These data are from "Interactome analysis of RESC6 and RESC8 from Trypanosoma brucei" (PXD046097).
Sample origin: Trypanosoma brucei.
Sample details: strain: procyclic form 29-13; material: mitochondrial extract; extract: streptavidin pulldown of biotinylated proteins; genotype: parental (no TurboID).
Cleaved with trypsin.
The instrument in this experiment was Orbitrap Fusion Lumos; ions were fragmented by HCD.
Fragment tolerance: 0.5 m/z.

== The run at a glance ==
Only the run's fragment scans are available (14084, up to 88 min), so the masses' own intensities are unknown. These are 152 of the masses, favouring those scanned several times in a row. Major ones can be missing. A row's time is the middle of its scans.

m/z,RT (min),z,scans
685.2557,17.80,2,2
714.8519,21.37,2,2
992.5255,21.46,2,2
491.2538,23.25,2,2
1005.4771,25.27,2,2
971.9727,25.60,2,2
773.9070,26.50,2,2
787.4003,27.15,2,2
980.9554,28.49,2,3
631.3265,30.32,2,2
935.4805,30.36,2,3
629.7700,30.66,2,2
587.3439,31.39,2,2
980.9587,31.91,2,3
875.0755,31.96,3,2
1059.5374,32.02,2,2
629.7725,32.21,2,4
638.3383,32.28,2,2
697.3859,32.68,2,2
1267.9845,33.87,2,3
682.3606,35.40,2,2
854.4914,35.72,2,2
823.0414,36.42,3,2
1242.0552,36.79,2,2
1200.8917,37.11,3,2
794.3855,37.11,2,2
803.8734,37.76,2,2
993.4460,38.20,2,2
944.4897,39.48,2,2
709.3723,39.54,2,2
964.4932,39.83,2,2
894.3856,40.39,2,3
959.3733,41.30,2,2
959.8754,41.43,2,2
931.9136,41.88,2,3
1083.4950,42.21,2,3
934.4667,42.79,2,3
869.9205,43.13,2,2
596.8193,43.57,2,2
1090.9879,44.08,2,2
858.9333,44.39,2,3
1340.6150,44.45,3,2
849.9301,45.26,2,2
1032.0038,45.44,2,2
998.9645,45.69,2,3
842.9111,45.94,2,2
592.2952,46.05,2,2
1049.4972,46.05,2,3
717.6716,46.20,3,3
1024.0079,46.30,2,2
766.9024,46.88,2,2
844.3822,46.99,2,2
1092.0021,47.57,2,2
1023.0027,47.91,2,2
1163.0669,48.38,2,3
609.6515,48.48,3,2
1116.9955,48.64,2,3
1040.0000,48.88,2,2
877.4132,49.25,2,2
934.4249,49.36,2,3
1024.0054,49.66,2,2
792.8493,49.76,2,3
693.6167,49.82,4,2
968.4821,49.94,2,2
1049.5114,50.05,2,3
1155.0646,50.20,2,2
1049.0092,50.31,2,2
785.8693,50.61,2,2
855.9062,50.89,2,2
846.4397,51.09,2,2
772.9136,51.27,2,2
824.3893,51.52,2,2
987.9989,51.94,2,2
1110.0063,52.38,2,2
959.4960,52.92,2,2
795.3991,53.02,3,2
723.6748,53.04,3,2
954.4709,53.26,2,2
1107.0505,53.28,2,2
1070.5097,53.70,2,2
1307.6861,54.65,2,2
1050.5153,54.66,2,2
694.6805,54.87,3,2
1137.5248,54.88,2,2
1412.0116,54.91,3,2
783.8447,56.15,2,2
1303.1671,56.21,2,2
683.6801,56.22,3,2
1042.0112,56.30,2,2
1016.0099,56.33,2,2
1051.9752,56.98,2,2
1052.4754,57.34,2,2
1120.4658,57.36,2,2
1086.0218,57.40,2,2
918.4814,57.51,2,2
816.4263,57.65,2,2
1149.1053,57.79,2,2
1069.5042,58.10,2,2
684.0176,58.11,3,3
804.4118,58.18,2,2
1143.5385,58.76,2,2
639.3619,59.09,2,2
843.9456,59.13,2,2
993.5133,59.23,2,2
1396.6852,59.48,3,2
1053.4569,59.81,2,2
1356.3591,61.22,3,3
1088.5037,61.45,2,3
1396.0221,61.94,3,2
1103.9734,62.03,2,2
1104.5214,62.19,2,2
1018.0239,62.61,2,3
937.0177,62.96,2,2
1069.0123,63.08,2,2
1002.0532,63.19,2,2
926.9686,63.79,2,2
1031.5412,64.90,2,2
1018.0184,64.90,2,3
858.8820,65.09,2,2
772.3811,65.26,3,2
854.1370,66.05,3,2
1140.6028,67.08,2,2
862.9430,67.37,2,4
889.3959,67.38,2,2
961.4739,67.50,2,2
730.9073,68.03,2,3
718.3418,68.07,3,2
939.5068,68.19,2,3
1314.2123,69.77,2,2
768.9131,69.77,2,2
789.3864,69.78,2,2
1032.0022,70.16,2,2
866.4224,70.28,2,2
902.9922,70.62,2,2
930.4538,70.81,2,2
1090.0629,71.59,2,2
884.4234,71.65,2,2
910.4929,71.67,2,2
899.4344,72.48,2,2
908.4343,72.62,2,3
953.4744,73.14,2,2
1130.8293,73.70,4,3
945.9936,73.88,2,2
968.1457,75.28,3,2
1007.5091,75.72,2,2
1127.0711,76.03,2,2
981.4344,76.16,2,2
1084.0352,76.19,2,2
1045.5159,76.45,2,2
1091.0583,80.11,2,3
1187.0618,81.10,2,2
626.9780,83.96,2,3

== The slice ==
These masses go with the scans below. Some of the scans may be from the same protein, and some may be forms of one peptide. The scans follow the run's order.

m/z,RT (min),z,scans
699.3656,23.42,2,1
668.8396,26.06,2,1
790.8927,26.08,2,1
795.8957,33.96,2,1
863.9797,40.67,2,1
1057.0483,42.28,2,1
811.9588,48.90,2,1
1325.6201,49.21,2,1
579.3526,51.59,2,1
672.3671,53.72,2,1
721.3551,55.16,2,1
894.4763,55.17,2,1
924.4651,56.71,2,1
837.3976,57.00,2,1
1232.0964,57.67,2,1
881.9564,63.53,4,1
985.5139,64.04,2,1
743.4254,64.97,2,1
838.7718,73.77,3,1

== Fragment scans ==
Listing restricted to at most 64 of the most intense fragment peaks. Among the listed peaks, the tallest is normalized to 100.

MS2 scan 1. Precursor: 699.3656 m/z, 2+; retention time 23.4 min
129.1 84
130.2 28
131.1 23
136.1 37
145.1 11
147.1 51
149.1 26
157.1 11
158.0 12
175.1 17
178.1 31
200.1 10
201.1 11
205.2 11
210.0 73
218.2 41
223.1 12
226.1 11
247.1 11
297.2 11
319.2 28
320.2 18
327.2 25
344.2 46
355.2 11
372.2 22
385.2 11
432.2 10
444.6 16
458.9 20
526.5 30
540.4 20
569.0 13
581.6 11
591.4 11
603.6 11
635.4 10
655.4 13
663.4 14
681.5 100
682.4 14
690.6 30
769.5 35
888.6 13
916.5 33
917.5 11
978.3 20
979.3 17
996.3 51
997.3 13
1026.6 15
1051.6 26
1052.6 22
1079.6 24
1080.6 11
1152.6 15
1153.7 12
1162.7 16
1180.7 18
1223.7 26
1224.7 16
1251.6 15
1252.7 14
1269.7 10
Candidates:
1) SKRPNGEFYTAK | very high, 99%
Protein: DM10 domain-containing protein (Tb11.47.0006, Q387A9)
Ion assignments: y1-H2O at 129.1, immonium Y at 136.1, y1 at 147.1, y2-H2O at 200.1, y2 at 218.2, y3 at 319.2, a3 at 344.2, b3-NH3 at 355.2, b3 at 372.2, b7(2+) at 385.2, b8(2+) at 458.9, b9(2+) at 540.4, precursor-H2O(2+) at 690.6, b7 at 769.5, b8 at 916.5, b8 iso1 at 917.5, y9 at 1026.6, a9 at 1051.6, b9 at 1079.6, b9 iso1 at 1080.6, a10 at 1152.6, b10 at 1180.7, a11 at 1223.7, b11 at 1251.6, b11 iso1 at 1252.7

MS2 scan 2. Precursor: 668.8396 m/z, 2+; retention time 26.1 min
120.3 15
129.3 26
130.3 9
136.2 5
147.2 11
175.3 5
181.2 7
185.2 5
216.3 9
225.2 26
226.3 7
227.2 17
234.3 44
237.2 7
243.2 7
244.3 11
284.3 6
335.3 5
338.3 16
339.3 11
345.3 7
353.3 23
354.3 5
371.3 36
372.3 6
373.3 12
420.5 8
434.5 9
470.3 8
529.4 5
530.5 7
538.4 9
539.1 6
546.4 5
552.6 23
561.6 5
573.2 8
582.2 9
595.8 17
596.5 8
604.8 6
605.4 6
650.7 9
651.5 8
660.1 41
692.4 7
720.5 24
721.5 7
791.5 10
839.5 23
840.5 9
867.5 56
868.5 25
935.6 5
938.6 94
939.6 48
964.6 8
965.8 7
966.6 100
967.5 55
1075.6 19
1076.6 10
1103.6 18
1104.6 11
Candidates:
1) SREPSYFVHSK | very high, 99%
Protein: Paraflagellar rod component (Tb06.4F7.140, Q586B2)
Ion assignments: immonium F at 120.3, y1-H2O at 129.3, immonium Y at 136.2, y1 at 147.2, a2 at 216.3, b2-NH3 at 227.2, y2 at 234.3, b2 at 244.3, a3 at 345.3, y3-H2O at 353.3, y3 at 371.3, y3 iso1 at 372.3, b3 at 373.3, y7(2+) or b7(2+) at 434.5, y4 or b4 at 470.3, a5 at 529.4, y9-H2O(2+) at 538.4, b9(2+) at 552.6, b10(2+) at 595.8, precursor-H2O(2+) at 660.1, a6 at 692.4, b6 at 720.5, b6 iso1 at 721.5, a7 at 839.5, y7 at 867.5, y7 iso1 at 868.5, a8 at 938.6, y8 at 964.6, b8 at 966.6, b8 iso1 at 967.5, y9-H2O or a9 at 1075.6, b9 at 1103.6, b9 iso1 at 1104.6

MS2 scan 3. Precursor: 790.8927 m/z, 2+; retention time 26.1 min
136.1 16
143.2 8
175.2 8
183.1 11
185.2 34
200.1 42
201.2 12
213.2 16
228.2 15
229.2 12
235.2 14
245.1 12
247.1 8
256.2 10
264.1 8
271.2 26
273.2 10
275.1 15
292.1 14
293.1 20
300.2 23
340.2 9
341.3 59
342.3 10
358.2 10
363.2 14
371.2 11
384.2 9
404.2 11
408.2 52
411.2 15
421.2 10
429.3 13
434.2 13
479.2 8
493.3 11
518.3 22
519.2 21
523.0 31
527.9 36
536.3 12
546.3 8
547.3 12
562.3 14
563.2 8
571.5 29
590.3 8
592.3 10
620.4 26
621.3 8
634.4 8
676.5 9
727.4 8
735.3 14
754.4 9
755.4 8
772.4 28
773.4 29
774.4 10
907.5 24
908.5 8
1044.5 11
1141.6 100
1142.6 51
Candidates:
1) IVQVPHGDDGGETTR | very high, 99%
Protein: Uncharacterized protein (Tb11.01.8770, Q380Y7)
Ion assignments: y1 at 175.2, a2 at 185.2, b2 at 213.2, b3 at 341.3, y10(2+) at 523.0, y5-NH3 at 546.3, y11(2+) at 571.5, y6 at 620.4, y6 iso1 at 621.3, y7 at 735.3, y9 at 907.5, y9 iso1 at 908.5, y10 at 1044.5, y11 at 1141.6, y11 iso1 at 1142.6

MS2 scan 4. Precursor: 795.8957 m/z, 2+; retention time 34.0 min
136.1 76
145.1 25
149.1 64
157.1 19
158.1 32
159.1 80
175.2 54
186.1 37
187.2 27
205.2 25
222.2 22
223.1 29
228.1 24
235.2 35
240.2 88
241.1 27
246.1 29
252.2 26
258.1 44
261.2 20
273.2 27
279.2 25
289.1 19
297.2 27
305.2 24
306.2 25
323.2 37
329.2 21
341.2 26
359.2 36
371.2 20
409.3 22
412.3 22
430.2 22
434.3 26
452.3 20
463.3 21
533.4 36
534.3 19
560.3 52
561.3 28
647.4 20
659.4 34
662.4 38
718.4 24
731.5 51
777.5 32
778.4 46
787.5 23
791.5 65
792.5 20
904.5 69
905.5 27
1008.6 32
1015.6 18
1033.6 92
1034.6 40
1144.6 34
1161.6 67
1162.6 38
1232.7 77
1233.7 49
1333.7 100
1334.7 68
Candidates:
1) EKTAQELEEVQMR | very high, 99%
Protein: DM10 domain-containing protein (Tb11.47.0006, Q387A9)
Ion assignments: y1-H2O at 157.1, y1 at 175.2, b2-H2O at 240.2, b2 at 258.1, y2-NH3 at 289.1, y2 at 306.2, b3-H2O at 341.2, b3 at 359.2, b4-H2O at 412.3, b4 at 430.2, y3 at 434.3, y4 at 533.4, y5 at 662.4, y12(2+) at 731.5, y6 at 791.5, y6 iso1 at 792.5, y7 at 904.5, y7 iso1 at 905.5, y8-H2O at 1015.6, y8 at 1033.6, y8 iso1 at 1034.6, y9 at 1161.6, y9 iso1 at 1162.6, y10 at 1232.7, y10 iso1 at 1233.7, y11 at 1333.7, y11 iso1 at 1334.7

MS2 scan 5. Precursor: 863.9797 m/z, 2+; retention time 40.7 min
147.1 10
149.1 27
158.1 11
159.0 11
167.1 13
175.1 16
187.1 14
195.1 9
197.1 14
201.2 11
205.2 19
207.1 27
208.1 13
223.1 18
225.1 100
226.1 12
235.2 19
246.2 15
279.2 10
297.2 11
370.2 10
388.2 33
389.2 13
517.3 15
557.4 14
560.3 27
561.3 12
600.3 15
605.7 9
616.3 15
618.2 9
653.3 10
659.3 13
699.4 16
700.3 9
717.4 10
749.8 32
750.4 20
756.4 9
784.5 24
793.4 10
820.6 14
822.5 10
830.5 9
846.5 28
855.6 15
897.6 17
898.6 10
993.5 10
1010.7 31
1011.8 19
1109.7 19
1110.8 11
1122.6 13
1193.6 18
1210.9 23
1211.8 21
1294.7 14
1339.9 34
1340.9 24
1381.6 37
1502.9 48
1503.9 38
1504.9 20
Candidates:
1) SHYETVLIARPEALK | very high, 99%
Protein: Succinate dehydrogenase subunit (Tb05.29K2.650, Q57VW2)
Ion assignments: y1 at 147.1, a2 at 197.1, b2-H2O at 207.1, b2 at 225.1, b3-H2O at 370.2, b3 at 388.2, b4 at 517.3, y5 at 557.4, b5-H2O at 600.3, b5 at 618.2, b6-H2O at 699.4, b6-H2O iso1 at 700.3, b6 at 717.4, y7 at 784.5, y14(2+) at 820.6, b7 at 830.5, y8 at 897.6, y8 iso1 at 898.6, y9 at 1010.7, y9 iso1 at 1011.8, y10 at 1109.7, y10 iso1 at 1110.8, y11 at 1210.9, y11 iso1 at 1211.8, y12 at 1339.9, y12 iso1 at 1340.9, y13 at 1502.9, y13 iso1 at 1503.9

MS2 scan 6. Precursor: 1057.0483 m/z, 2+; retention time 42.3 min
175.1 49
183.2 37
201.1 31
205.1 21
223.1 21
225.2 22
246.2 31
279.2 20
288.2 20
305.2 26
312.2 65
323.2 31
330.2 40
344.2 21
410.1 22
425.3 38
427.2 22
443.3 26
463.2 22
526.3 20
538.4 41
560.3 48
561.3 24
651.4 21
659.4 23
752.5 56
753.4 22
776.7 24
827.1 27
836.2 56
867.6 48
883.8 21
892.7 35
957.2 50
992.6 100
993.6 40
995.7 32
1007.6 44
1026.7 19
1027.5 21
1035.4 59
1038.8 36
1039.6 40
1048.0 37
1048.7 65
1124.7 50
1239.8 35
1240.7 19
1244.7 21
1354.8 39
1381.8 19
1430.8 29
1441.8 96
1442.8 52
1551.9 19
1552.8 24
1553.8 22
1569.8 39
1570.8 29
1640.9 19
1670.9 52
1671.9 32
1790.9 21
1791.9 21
Candidates:
1) VTELTQSDDEKDTILHIR | very high, 99%
Protein: Uncharacterized protein (Tb11.01.8770, Q380Y7)
Ion assignments: y1 at 175.1, b2-H2O at 183.2, b2 at 201.1, y2 at 288.2, b3-H2O at 312.2, b3 at 330.2, y3 at 425.3, b4 at 443.3, b5-H2O at 526.3, y4 at 538.4, y5 at 651.4, y6 at 752.5, y6 iso1 at 753.4, y13-H2O(2+) at 776.7, y14-H2O(2+) at 827.1, y14(2+) at 836.2, y7 at 867.6, y15(2+) at 892.7, y16(2+) at 957.2, y8 at 995.7, y17(2+) at 1007.6, precursor-H2O(2+) at 1048.0, y9 at 1124.7, y10 at 1239.8, y10 iso1 at 1240.7, y11 at 1354.8, y12 at 1441.8, y12 iso1 at 1442.8, y13-H2O at 1551.9, y13-NH3 at 1552.8, y13-NH3 iso1 at 1553.8, y13 at 1569.8, y13 iso1 at 1570.8, y14 at 1670.9, y14 iso1 at 1671.9

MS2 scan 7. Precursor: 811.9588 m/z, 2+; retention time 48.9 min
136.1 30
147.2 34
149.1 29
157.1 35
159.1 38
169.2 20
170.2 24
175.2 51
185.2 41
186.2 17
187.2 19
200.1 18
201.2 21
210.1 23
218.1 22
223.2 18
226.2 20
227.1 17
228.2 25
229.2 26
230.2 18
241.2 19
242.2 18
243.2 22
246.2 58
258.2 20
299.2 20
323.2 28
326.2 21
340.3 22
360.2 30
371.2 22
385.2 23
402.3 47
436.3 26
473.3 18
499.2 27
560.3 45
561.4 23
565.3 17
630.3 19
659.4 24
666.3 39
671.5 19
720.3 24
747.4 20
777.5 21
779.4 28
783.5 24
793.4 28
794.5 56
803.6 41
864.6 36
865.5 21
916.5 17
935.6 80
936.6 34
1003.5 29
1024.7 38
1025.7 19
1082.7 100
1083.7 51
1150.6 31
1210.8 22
Candidates:
1) ALNNKFASFIDKVR | very high, 99%
Ion assignments: a2 at 157.1, y1 at 175.2, b2 at 185.2, b3 at 299.2, a4 at 385.2, y3 at 402.3, b6-NH3 at 671.5, y6 at 777.5, y7 at 864.6, y7 iso1 at 865.5, y8 at 935.6, y8 iso1 at 936.6, y9 at 1082.7, y9 iso1 at 1083.7, y10 at 1210.8

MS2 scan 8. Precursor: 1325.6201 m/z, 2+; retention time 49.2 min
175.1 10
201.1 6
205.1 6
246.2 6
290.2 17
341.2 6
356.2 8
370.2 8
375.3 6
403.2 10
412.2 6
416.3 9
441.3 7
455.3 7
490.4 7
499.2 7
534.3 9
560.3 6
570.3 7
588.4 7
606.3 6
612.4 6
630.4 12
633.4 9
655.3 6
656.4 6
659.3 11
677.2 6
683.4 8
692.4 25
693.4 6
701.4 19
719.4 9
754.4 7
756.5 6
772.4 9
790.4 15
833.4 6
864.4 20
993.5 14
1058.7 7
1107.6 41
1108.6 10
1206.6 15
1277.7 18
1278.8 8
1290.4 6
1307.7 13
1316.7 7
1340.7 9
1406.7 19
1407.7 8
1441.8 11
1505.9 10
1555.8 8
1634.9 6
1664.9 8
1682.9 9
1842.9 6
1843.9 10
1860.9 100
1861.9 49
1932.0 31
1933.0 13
Candidates:
1) AAFLSGTAAPEEVEAVNEGDSATNGSR | very high, 99%
Protein: Nucleoside diphosphate kinase (Tb11.02.1260, Q386D5)
Ion assignments: y1 at 175.1, b3 at 290.2, a4 at 375.3, b4 at 403.2, y4-NH3 at 416.3, b5 at 490.4, y5 at 534.3, y6-NH3 at 588.4, b7-H2O at 630.4, y7 at 692.4, y7 iso1 at 693.4, b8-H2O at 701.4, b8 at 719.4, b9-H2O at 772.4, b9 or y8-NH3 at 790.4, y9 at 864.4, y10 at 993.5, y11 at 1107.6, y11 iso1 at 1108.6, y12 at 1206.6, y13 at 1277.7, y13 iso1 at 1278.8, y26(2+) at 1290.4, precursor-H2O(2+) at 1316.7, y14 at 1406.7, y14 iso1 at 1407.7, y15 at 1505.9, y16 at 1634.9, y18-H2O at 1842.9, b19 at 1843.9, y18 at 1860.9, y18 iso1 at 1861.9, y19 at 1932.0, y19 iso1 at 1933.0

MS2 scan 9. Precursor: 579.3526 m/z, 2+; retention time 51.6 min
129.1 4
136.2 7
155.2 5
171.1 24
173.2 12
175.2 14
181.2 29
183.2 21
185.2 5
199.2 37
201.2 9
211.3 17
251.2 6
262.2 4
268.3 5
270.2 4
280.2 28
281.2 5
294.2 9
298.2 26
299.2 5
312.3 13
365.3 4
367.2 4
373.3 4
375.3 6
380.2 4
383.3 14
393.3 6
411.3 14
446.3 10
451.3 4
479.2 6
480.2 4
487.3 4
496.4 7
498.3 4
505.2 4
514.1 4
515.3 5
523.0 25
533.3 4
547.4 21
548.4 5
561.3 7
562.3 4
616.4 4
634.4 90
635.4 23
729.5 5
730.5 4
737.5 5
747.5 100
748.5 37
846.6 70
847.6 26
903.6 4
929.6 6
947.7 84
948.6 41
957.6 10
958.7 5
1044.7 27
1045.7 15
Candidates:
1) IPTVLSTALSR | very high, 99%
Protein: Paraflagellar rod component (Tb06.4F7.140, Q586B2)
Ion assignments: y1 at 175.2, a2 at 183.2, b2 at 211.3, y2 at 262.2, b3-H2O at 294.2, b3 at 312.3, y3 at 375.3, a4 at 383.3, b4-H2O at 393.3, b4 at 411.3, y4 at 446.3, y10(2+) at 523.0, y5 at 547.4, y5 iso1 at 548.4, y6-H2O at 616.4, y6 at 634.4, y6 iso1 at 635.4, y7-H2O at 729.5, y7 at 747.5, y7 iso1 at 748.5, y8 at 846.6, y8 iso1 at 847.6, y9-H2O at 929.6, y9 at 947.7, y9 iso1 at 948.6, y10 at 1044.7, y10 iso1 at 1045.7

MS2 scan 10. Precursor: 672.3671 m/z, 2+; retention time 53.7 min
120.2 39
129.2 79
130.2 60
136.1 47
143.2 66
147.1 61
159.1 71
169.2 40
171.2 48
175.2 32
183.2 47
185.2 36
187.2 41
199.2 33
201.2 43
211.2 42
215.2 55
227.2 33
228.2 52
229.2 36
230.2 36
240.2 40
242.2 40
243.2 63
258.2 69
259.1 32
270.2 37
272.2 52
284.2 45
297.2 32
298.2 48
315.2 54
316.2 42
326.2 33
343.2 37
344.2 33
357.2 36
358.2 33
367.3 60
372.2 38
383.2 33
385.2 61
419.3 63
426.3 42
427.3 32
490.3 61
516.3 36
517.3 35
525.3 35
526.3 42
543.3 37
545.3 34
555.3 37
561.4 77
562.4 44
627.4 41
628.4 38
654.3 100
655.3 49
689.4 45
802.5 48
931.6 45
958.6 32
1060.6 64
Candidates:
1) GLIEELQAASNAK | very high, 99%
Protein: Cilia- and flagella-associated protein 91 (CFAP91, Q386N1)
Ion assignments: a2 at 143.2, y1 at 147.1, b2 at 171.2, b3 at 284.2, y4 at 419.3, y5 at 490.3, y6 at 561.4, y7 at 689.4, y8 at 802.5, y9 at 931.6, y10 at 1060.6

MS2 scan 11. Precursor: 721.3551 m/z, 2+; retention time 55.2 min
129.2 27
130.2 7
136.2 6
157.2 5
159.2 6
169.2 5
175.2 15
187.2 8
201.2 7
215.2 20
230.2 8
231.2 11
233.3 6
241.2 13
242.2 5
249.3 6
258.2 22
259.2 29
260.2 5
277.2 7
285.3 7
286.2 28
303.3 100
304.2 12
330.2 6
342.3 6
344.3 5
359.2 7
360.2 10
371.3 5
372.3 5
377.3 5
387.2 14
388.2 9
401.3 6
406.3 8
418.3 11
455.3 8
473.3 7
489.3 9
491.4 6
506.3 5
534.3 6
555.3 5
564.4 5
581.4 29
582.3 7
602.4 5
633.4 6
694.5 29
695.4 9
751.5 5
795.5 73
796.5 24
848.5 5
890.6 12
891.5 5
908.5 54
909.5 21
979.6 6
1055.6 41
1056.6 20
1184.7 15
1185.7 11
Candidates:
1) GAEEFLTLYDQR | very high, 99%
Protein: DM10 domain-containing protein (Tb11.47.0006, Q387A9)
Ion assignments: b2 at 129.2, immonium Y at 136.2, y1-H2O at 157.2, y1 at 175.2, a3 at 230.2, b3-NH3 at 241.2, b3 at 258.2, y2-H2O at 285.3, y2-NH3 at 286.2, y2 at 303.3, a4 at 359.2, b4 at 387.2, y3-NH3 at 401.3, y3 at 418.3, a5 at 506.3, b5 at 534.3, y4-NH3 at 564.4, y4 at 581.4, y4 iso1 at 582.3, y5 at 694.5, y5 iso1 at 695.4, y6 at 795.5, y6 iso1 at 796.5, y7-H2O at 890.6, y7 at 908.5, y7 iso1 at 909.5, y8 at 1055.6, y8 iso1 at 1056.6, y9 at 1184.7, y9 iso1 at 1185.7

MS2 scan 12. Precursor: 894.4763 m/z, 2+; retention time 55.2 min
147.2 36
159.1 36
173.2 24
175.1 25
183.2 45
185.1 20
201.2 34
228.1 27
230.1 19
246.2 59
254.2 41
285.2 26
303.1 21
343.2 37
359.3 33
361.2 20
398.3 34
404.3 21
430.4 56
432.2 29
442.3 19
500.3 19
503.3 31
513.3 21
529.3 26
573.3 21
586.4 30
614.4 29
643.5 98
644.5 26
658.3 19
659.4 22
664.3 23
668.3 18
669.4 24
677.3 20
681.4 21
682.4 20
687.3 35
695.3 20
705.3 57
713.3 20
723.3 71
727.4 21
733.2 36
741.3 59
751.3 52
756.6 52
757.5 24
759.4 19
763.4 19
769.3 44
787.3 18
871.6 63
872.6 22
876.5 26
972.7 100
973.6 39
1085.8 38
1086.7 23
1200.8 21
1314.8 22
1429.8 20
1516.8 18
Candidates:
1) LSASDNDLTDIGGVAIVK | very high, 99%
Protein: Leucine-rich repeat protein (LRRP) (Tb05.45E22.750, Q57Z09)
Ion assignments: y1 at 147.2, a2 at 173.2, b2-H2O at 183.2, b2 at 201.2, y2 at 246.2, b3-H2O at 254.2, b4 or y3 at 359.3, y4 at 430.4, y5 at 529.3, y6 at 586.4, y7 at 643.5, y7 iso1 at 644.5, y13(2+) at 658.3, y8 at 756.6, y8 iso1 at 757.5, y9 at 871.6, y9 iso1 at 872.6, y10 at 972.7, y10 iso1 at 973.6, y11 at 1085.8, y11 iso1 at 1086.7, y12 at 1200.8, y13 at 1314.8, y14 at 1429.8, y15 at 1516.8

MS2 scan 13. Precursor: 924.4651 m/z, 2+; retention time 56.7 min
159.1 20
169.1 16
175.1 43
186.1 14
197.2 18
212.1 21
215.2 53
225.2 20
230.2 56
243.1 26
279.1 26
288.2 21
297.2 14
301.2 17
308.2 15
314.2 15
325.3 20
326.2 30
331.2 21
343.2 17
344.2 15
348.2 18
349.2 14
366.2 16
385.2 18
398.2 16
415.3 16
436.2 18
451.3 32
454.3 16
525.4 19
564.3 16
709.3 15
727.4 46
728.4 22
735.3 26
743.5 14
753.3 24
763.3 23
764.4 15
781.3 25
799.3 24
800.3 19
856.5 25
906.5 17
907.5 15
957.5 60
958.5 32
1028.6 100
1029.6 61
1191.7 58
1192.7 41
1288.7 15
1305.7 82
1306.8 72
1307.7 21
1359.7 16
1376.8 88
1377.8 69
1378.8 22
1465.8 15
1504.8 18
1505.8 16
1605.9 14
Candidates:
1) ELTQANYATEYLYLR | very high, 99%
Protein: Uncharacterized protein (Tb11.01.8770, Q380Y7)
Ion assignments: y1 at 175.1, a2 at 215.2, b2-H2O at 225.2, b2 at 243.1, y2 at 288.2, b3-H2O at 326.2, b3 at 344.2, y3 at 451.3, b4-H2O at 454.3, b5-H2O at 525.4, y4 at 564.3, y5 at 727.4, y5 iso1 at 728.4, y6 at 856.5, y7 at 957.5, y7 iso1 at 958.5, y8 at 1028.6, y8 iso1 at 1029.6, y9 at 1191.7, y9 iso1 at 1192.7, y10-NH3 at 1288.7, y10 at 1305.7, y10 iso1 at 1306.8, y11-NH3 at 1359.7, y11 at 1376.8, y11 iso1 at 1377.8, y12 at 1504.8, y12 iso1 at 1505.8, y13 at 1605.9

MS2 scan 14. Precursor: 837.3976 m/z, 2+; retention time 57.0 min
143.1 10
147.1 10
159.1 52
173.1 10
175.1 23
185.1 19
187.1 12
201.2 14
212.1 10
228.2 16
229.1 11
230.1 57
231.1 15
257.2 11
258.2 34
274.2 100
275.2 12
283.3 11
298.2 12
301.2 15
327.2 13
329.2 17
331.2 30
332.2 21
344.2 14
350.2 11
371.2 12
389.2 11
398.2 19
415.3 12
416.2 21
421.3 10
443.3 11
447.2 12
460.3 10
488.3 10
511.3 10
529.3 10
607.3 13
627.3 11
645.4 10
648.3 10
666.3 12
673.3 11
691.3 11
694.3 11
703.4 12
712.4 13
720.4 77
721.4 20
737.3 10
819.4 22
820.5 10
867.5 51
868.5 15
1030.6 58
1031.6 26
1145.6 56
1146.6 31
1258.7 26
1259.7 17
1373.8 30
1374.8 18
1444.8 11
Candidates:
1) SAAADLDYFPYADVR | very high, 99%
Protein: Uncharacterized protein (Tb09.160.0790, Q38FW0)
Ion assignments: b2 at 159.1, y1 at 175.1, b3-H2O at 212.1, b3 at 230.1, y2 at 274.2, b4-H2O at 283.3, b4 at 301.2, y3 at 389.2, b5-H2O at 398.2, b5 at 416.2, y4-NH3 at 443.3, y4 at 460.3, b6-H2O at 511.3, b6 at 529.3, y6-NH3 at 703.4, y6 at 720.4, y6 iso1 at 721.4, y7 at 867.5, y7 iso1 at 868.5, y8 at 1030.6, y8 iso1 at 1031.6, y9 at 1145.6, y9 iso1 at 1146.6, y10 at 1258.7, y10 iso1 at 1259.7, y11 at 1373.8, y11 iso1 at 1374.8, y12 at 1444.8

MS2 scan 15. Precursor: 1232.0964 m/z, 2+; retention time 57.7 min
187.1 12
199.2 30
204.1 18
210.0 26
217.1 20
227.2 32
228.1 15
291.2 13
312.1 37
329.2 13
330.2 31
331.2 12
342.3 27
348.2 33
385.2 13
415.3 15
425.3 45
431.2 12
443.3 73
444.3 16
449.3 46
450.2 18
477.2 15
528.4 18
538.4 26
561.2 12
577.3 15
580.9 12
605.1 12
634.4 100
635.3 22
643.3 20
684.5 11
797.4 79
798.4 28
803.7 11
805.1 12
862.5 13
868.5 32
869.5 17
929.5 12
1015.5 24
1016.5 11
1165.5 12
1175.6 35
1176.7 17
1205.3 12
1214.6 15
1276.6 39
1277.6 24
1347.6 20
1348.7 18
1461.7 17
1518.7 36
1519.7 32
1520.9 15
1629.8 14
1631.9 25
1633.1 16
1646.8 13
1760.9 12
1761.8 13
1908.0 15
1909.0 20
Candidates:
1) LIDTIFNQGNATC[Carbamidomethyl]FAYGQTGSGK | very high, 99%
Protein: Kinesin-like protein (Tb11.02.2970, Q385N8)
Ion assignments: y2-NH3 at 187.1, a2 at 199.2, y2 at 204.1, b2 at 227.2, y3 at 291.2, b3 at 342.3, y4 at 348.2, a4 at 415.3, b4-H2O at 425.3, y5-H2O at 431.2, b4 at 443.3, b4 iso1 at 444.3, y5 at 449.3, y5 iso1 at 450.2, a5 at 528.4, b5-H2O at 538.4, y6 at 577.3, y7 at 634.4, y7 iso1 at 635.3, y8 at 797.4, y8 iso1 at 798.4, y9 at 868.5, y9 iso1 at 869.5, y10 at 1015.5, y10 iso1 at 1016.5, y11 at 1175.6, y11 iso1 at 1176.7, y12 at 1276.6, y12 iso1 at 1277.6, y13 at 1347.6, y13 iso1 at 1348.7, y14 at 1461.7, y15 at 1518.7, y15 iso1 at 1519.7, y16-NH3 at 1629.8, y16 at 1646.8, y17 at 1760.9, y17 iso1 at 1761.8, y18 at 1908.0, y18 iso1 at 1909.0

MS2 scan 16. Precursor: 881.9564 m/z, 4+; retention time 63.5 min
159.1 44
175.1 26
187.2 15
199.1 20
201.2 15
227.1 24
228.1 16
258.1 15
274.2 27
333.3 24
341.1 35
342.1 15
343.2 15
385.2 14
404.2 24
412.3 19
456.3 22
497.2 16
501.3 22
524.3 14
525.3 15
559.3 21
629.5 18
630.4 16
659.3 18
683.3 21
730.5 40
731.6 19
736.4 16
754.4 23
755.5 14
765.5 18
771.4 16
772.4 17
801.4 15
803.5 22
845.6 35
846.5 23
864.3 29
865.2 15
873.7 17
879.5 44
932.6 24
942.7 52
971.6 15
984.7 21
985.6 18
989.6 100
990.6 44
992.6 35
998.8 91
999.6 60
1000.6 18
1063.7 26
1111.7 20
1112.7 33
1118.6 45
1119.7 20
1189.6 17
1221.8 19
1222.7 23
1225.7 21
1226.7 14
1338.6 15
Candidates:
1) VSEKDVLSAWC[Carbamidomethyl]GIRPLALPENAEGSDTQNIVR | very high, 99%
Protein: Glycerol-3-phosphate dehydrogenase (Tb11.02.5280, Q384S7)
Ion assignments: immonium W at 159.1, y1 at 175.1, b2 at 187.2, y2 at 274.2, y4 at 501.3, b5 at 559.3, y5 at 629.5, y6 at 730.5, y6 iso1 at 731.6, y14(2+) at 765.5, b7 at 771.4, b14(2+) at 801.4, y7 at 845.6, y7 iso1 at 846.5, y8 at 932.6, y9-H2O at 971.6, y9 at 989.6, y9 iso1 at 990.6, b18(2+) at 998.8, b20(2+) at 1111.7, y10 at 1118.6, y10 iso1 at 1119.7, y11 at 1189.6

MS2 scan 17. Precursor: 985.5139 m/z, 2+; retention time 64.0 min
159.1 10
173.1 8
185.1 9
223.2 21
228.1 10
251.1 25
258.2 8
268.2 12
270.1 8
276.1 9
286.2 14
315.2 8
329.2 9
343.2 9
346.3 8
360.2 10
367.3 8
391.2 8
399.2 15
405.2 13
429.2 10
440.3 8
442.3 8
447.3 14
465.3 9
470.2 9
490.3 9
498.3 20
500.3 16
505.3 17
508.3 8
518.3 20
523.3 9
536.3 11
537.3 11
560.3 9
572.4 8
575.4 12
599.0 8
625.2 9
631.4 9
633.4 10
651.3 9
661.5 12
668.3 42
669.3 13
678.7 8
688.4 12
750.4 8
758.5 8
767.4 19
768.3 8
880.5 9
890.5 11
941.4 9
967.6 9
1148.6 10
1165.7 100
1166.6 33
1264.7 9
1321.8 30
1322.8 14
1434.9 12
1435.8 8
Candidates:
1) SYLTALGVPSTLVYNDEK | very high, 99%
Protein: Acetylornithine deacetylase, putative (Tb08.26N11.370, Q581Z1)
Ion assignments: a2 at 223.2, b2 at 251.1, y2-H2O at 258.2, y2 at 276.1, b3-H2O at 346.3, y3 at 391.2, b4-H2O at 447.3, b4 at 465.3, y4 at 505.3, a5 at 508.3, b5-H2O at 518.3, b5 at 536.3, b6-H2O at 631.4, y5-NH3 at 651.3, y12(2+) at 661.5, y5 at 668.3, y5 iso1 at 669.3, b7-H2O at 688.4, y6-NH3 at 750.4, y6 at 767.4, y6 iso1 at 768.3, y7 at 880.5, y10-NH3 at 1148.6, y10 at 1165.7, y10 iso1 at 1166.6, y11 at 1264.7, y12 at 1321.8, y12 iso1 at 1322.8, y13 at 1434.9, y13 iso1 at 1435.8

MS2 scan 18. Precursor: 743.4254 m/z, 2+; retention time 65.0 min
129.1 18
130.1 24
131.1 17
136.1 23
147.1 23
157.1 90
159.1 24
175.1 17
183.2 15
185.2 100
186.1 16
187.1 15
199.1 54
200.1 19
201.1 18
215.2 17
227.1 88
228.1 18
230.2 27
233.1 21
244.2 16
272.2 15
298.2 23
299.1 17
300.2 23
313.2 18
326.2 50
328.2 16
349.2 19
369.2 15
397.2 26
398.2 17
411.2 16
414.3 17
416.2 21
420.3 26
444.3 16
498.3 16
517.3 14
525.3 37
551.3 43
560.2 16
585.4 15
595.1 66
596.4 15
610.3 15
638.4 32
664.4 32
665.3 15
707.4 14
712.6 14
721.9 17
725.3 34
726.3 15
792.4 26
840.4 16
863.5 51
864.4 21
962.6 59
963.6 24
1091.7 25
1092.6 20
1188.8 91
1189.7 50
Candidates:
1) AIIPEVAQIMATTK | very high, 99%
Protein: Glycerol-3-phosphate dehydrogenase (Tb11.02.5280, Q384S7)
Ion assignments: y1-H2O at 129.1, y1-NH3 at 130.1, y1 at 147.1, a2 at 157.1, b2 at 185.2, y2-H2O at 230.2, b3 at 298.2, y3 at 349.2, y4 at 420.3, y5 at 551.3, y11(2+) at 595.1, y6 at 664.4, y6 iso1 at 665.3, y7 at 792.4, y8 at 863.5, y8 iso1 at 864.4, y9 at 962.6, y9 iso1 at 963.6, y10 at 1091.7, y10 iso1 at 1092.6, y11 at 1188.8, y11 iso1 at 1189.7

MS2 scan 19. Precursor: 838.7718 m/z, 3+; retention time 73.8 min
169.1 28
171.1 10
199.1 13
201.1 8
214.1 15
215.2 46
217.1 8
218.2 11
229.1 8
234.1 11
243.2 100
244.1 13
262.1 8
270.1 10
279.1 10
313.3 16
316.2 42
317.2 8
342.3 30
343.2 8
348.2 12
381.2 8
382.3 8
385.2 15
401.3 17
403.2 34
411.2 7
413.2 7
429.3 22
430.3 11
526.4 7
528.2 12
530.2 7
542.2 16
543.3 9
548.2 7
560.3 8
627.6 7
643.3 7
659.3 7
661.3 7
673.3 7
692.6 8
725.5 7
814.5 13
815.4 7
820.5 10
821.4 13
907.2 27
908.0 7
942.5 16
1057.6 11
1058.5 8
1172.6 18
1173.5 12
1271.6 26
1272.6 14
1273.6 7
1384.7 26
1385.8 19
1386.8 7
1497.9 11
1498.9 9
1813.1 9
Candidates:
1) IEVVNFPAFIIVDDKGNDFYAK | very high, 99%
Protein: fumarate hydratase (Tb03.26J7.860, Q580J2)
Ion assignments: y2-NH3 at 201.1, a2 at 215.2, y2 at 218.2, b2 at 243.2, b3 at 342.3, y3 at 381.2, y4 at 528.2, y5 at 643.3, y19(3+) at 725.5, y7 at 814.5, y7 iso1 at 815.4, y16(2+) at 907.2, y8 at 942.5, y9 at 1057.6, y9 iso1 at 1058.5, y10 at 1172.6, y10 iso1 at 1173.5, y11 at 1271.6, y11 iso1 at 1272.6, y12 at 1384.7, y12 iso1 at 1385.8, y13 at 1497.9, y13 iso1 at 1498.9, y16 at 1813.1

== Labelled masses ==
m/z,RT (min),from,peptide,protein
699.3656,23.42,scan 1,SKRPNGEFYTAK,DM10 domain-containing protein (Q387A9)
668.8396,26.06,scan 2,SREPSYFVHSK,Tb06.4F7.140
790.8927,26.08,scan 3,IVQVPHGDDGGETTR,Uncharacterized protein (Q380Y7)
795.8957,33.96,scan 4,EKTAQELEEVQMR,DM10 domain-containing protein (Q387A9)
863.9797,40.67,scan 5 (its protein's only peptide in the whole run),SHYETVLIARPEALK,Tb05.29K2.650 (rests on one peptide)
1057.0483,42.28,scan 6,VTELTQSDDEKDTILHIR,Uncharacterized protein (Q380Y7)
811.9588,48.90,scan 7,ALNNKFASFIDKVR,-
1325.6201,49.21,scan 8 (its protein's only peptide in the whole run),AAFLSGTAAPEEVEAVNEGDSATNGSR,Nucleoside diphosphate kinase (Q386D5) (rests on one peptide)
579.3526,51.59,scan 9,IPTVLSTALSR,Tb06.4F7.140
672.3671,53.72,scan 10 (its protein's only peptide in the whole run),GLIEELQAASNAK,CFAP91 (rests on one peptide)
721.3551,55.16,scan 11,GAEEFLTLYDQR,DM10 domain-containing protein (Q387A9)
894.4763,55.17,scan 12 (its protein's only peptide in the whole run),LSASDNDLTDIGGVAIVK,Tb05.45E22.750 (rests on one peptide)
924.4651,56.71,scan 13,ELTQANYATEYLYLR,Uncharacterized protein (Q380Y7)
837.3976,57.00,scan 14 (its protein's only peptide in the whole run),SAAADLDYFPYADVR,Uncharacterized protein (Q38FW0) (rests on one peptide)
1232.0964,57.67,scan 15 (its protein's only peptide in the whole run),LIDTIFNQGNATC[Carbamidomethyl]FAYGQTGSGK,Kinesin-like protein (Q385N8) (rests on one peptide)
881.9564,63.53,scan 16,VSEKDVLSAWC[Carbamidomethyl]GIRPLALPENAEGSDTQNIVR,Glycerol-3-phosphate dehydrogenase (Q384S7)
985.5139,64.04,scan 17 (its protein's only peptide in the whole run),SYLTALGVPSTLVYNDEK,Tb08.26N11.370 (rests on one peptide)
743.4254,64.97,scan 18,AIIPEVAQIMATTK,Glycerol-3-phosphate dehydrogenase (Q384S7)
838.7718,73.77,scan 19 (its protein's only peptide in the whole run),IEVVNFPAFIIVDDKGNDFYAK,Tb03.26J7.860 (rests on one peptide)

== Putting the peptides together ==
- Scans 1, 4 and 11: 3 peptides of DM10 domain-containing protein (Tb11.47.0006, Q387A9). These scans cover residues 395-407, 474-485 and 655-666 of its 752 residues.
- Scans 2 and 9: 2 peptides of Paraflagellar rod component (Tb06.4F7.140, Q586B2). These scans cover residues 34-55 of its 115 residues.
- Scans 3, 6 and 13: 3 peptides of Uncharacterized protein (Tb11.01.8770, Q380Y7). These scans cover residues 32-46, 368-385 and 820-834 of its 1004 residues.
- Scans 16 and 18: 2 peptides of Glycerol-3-phosphate dehydrogenase (Tb11.02.5280, Q384S7). These scans cover residues 387-418 and 566-579 of its 603 residues.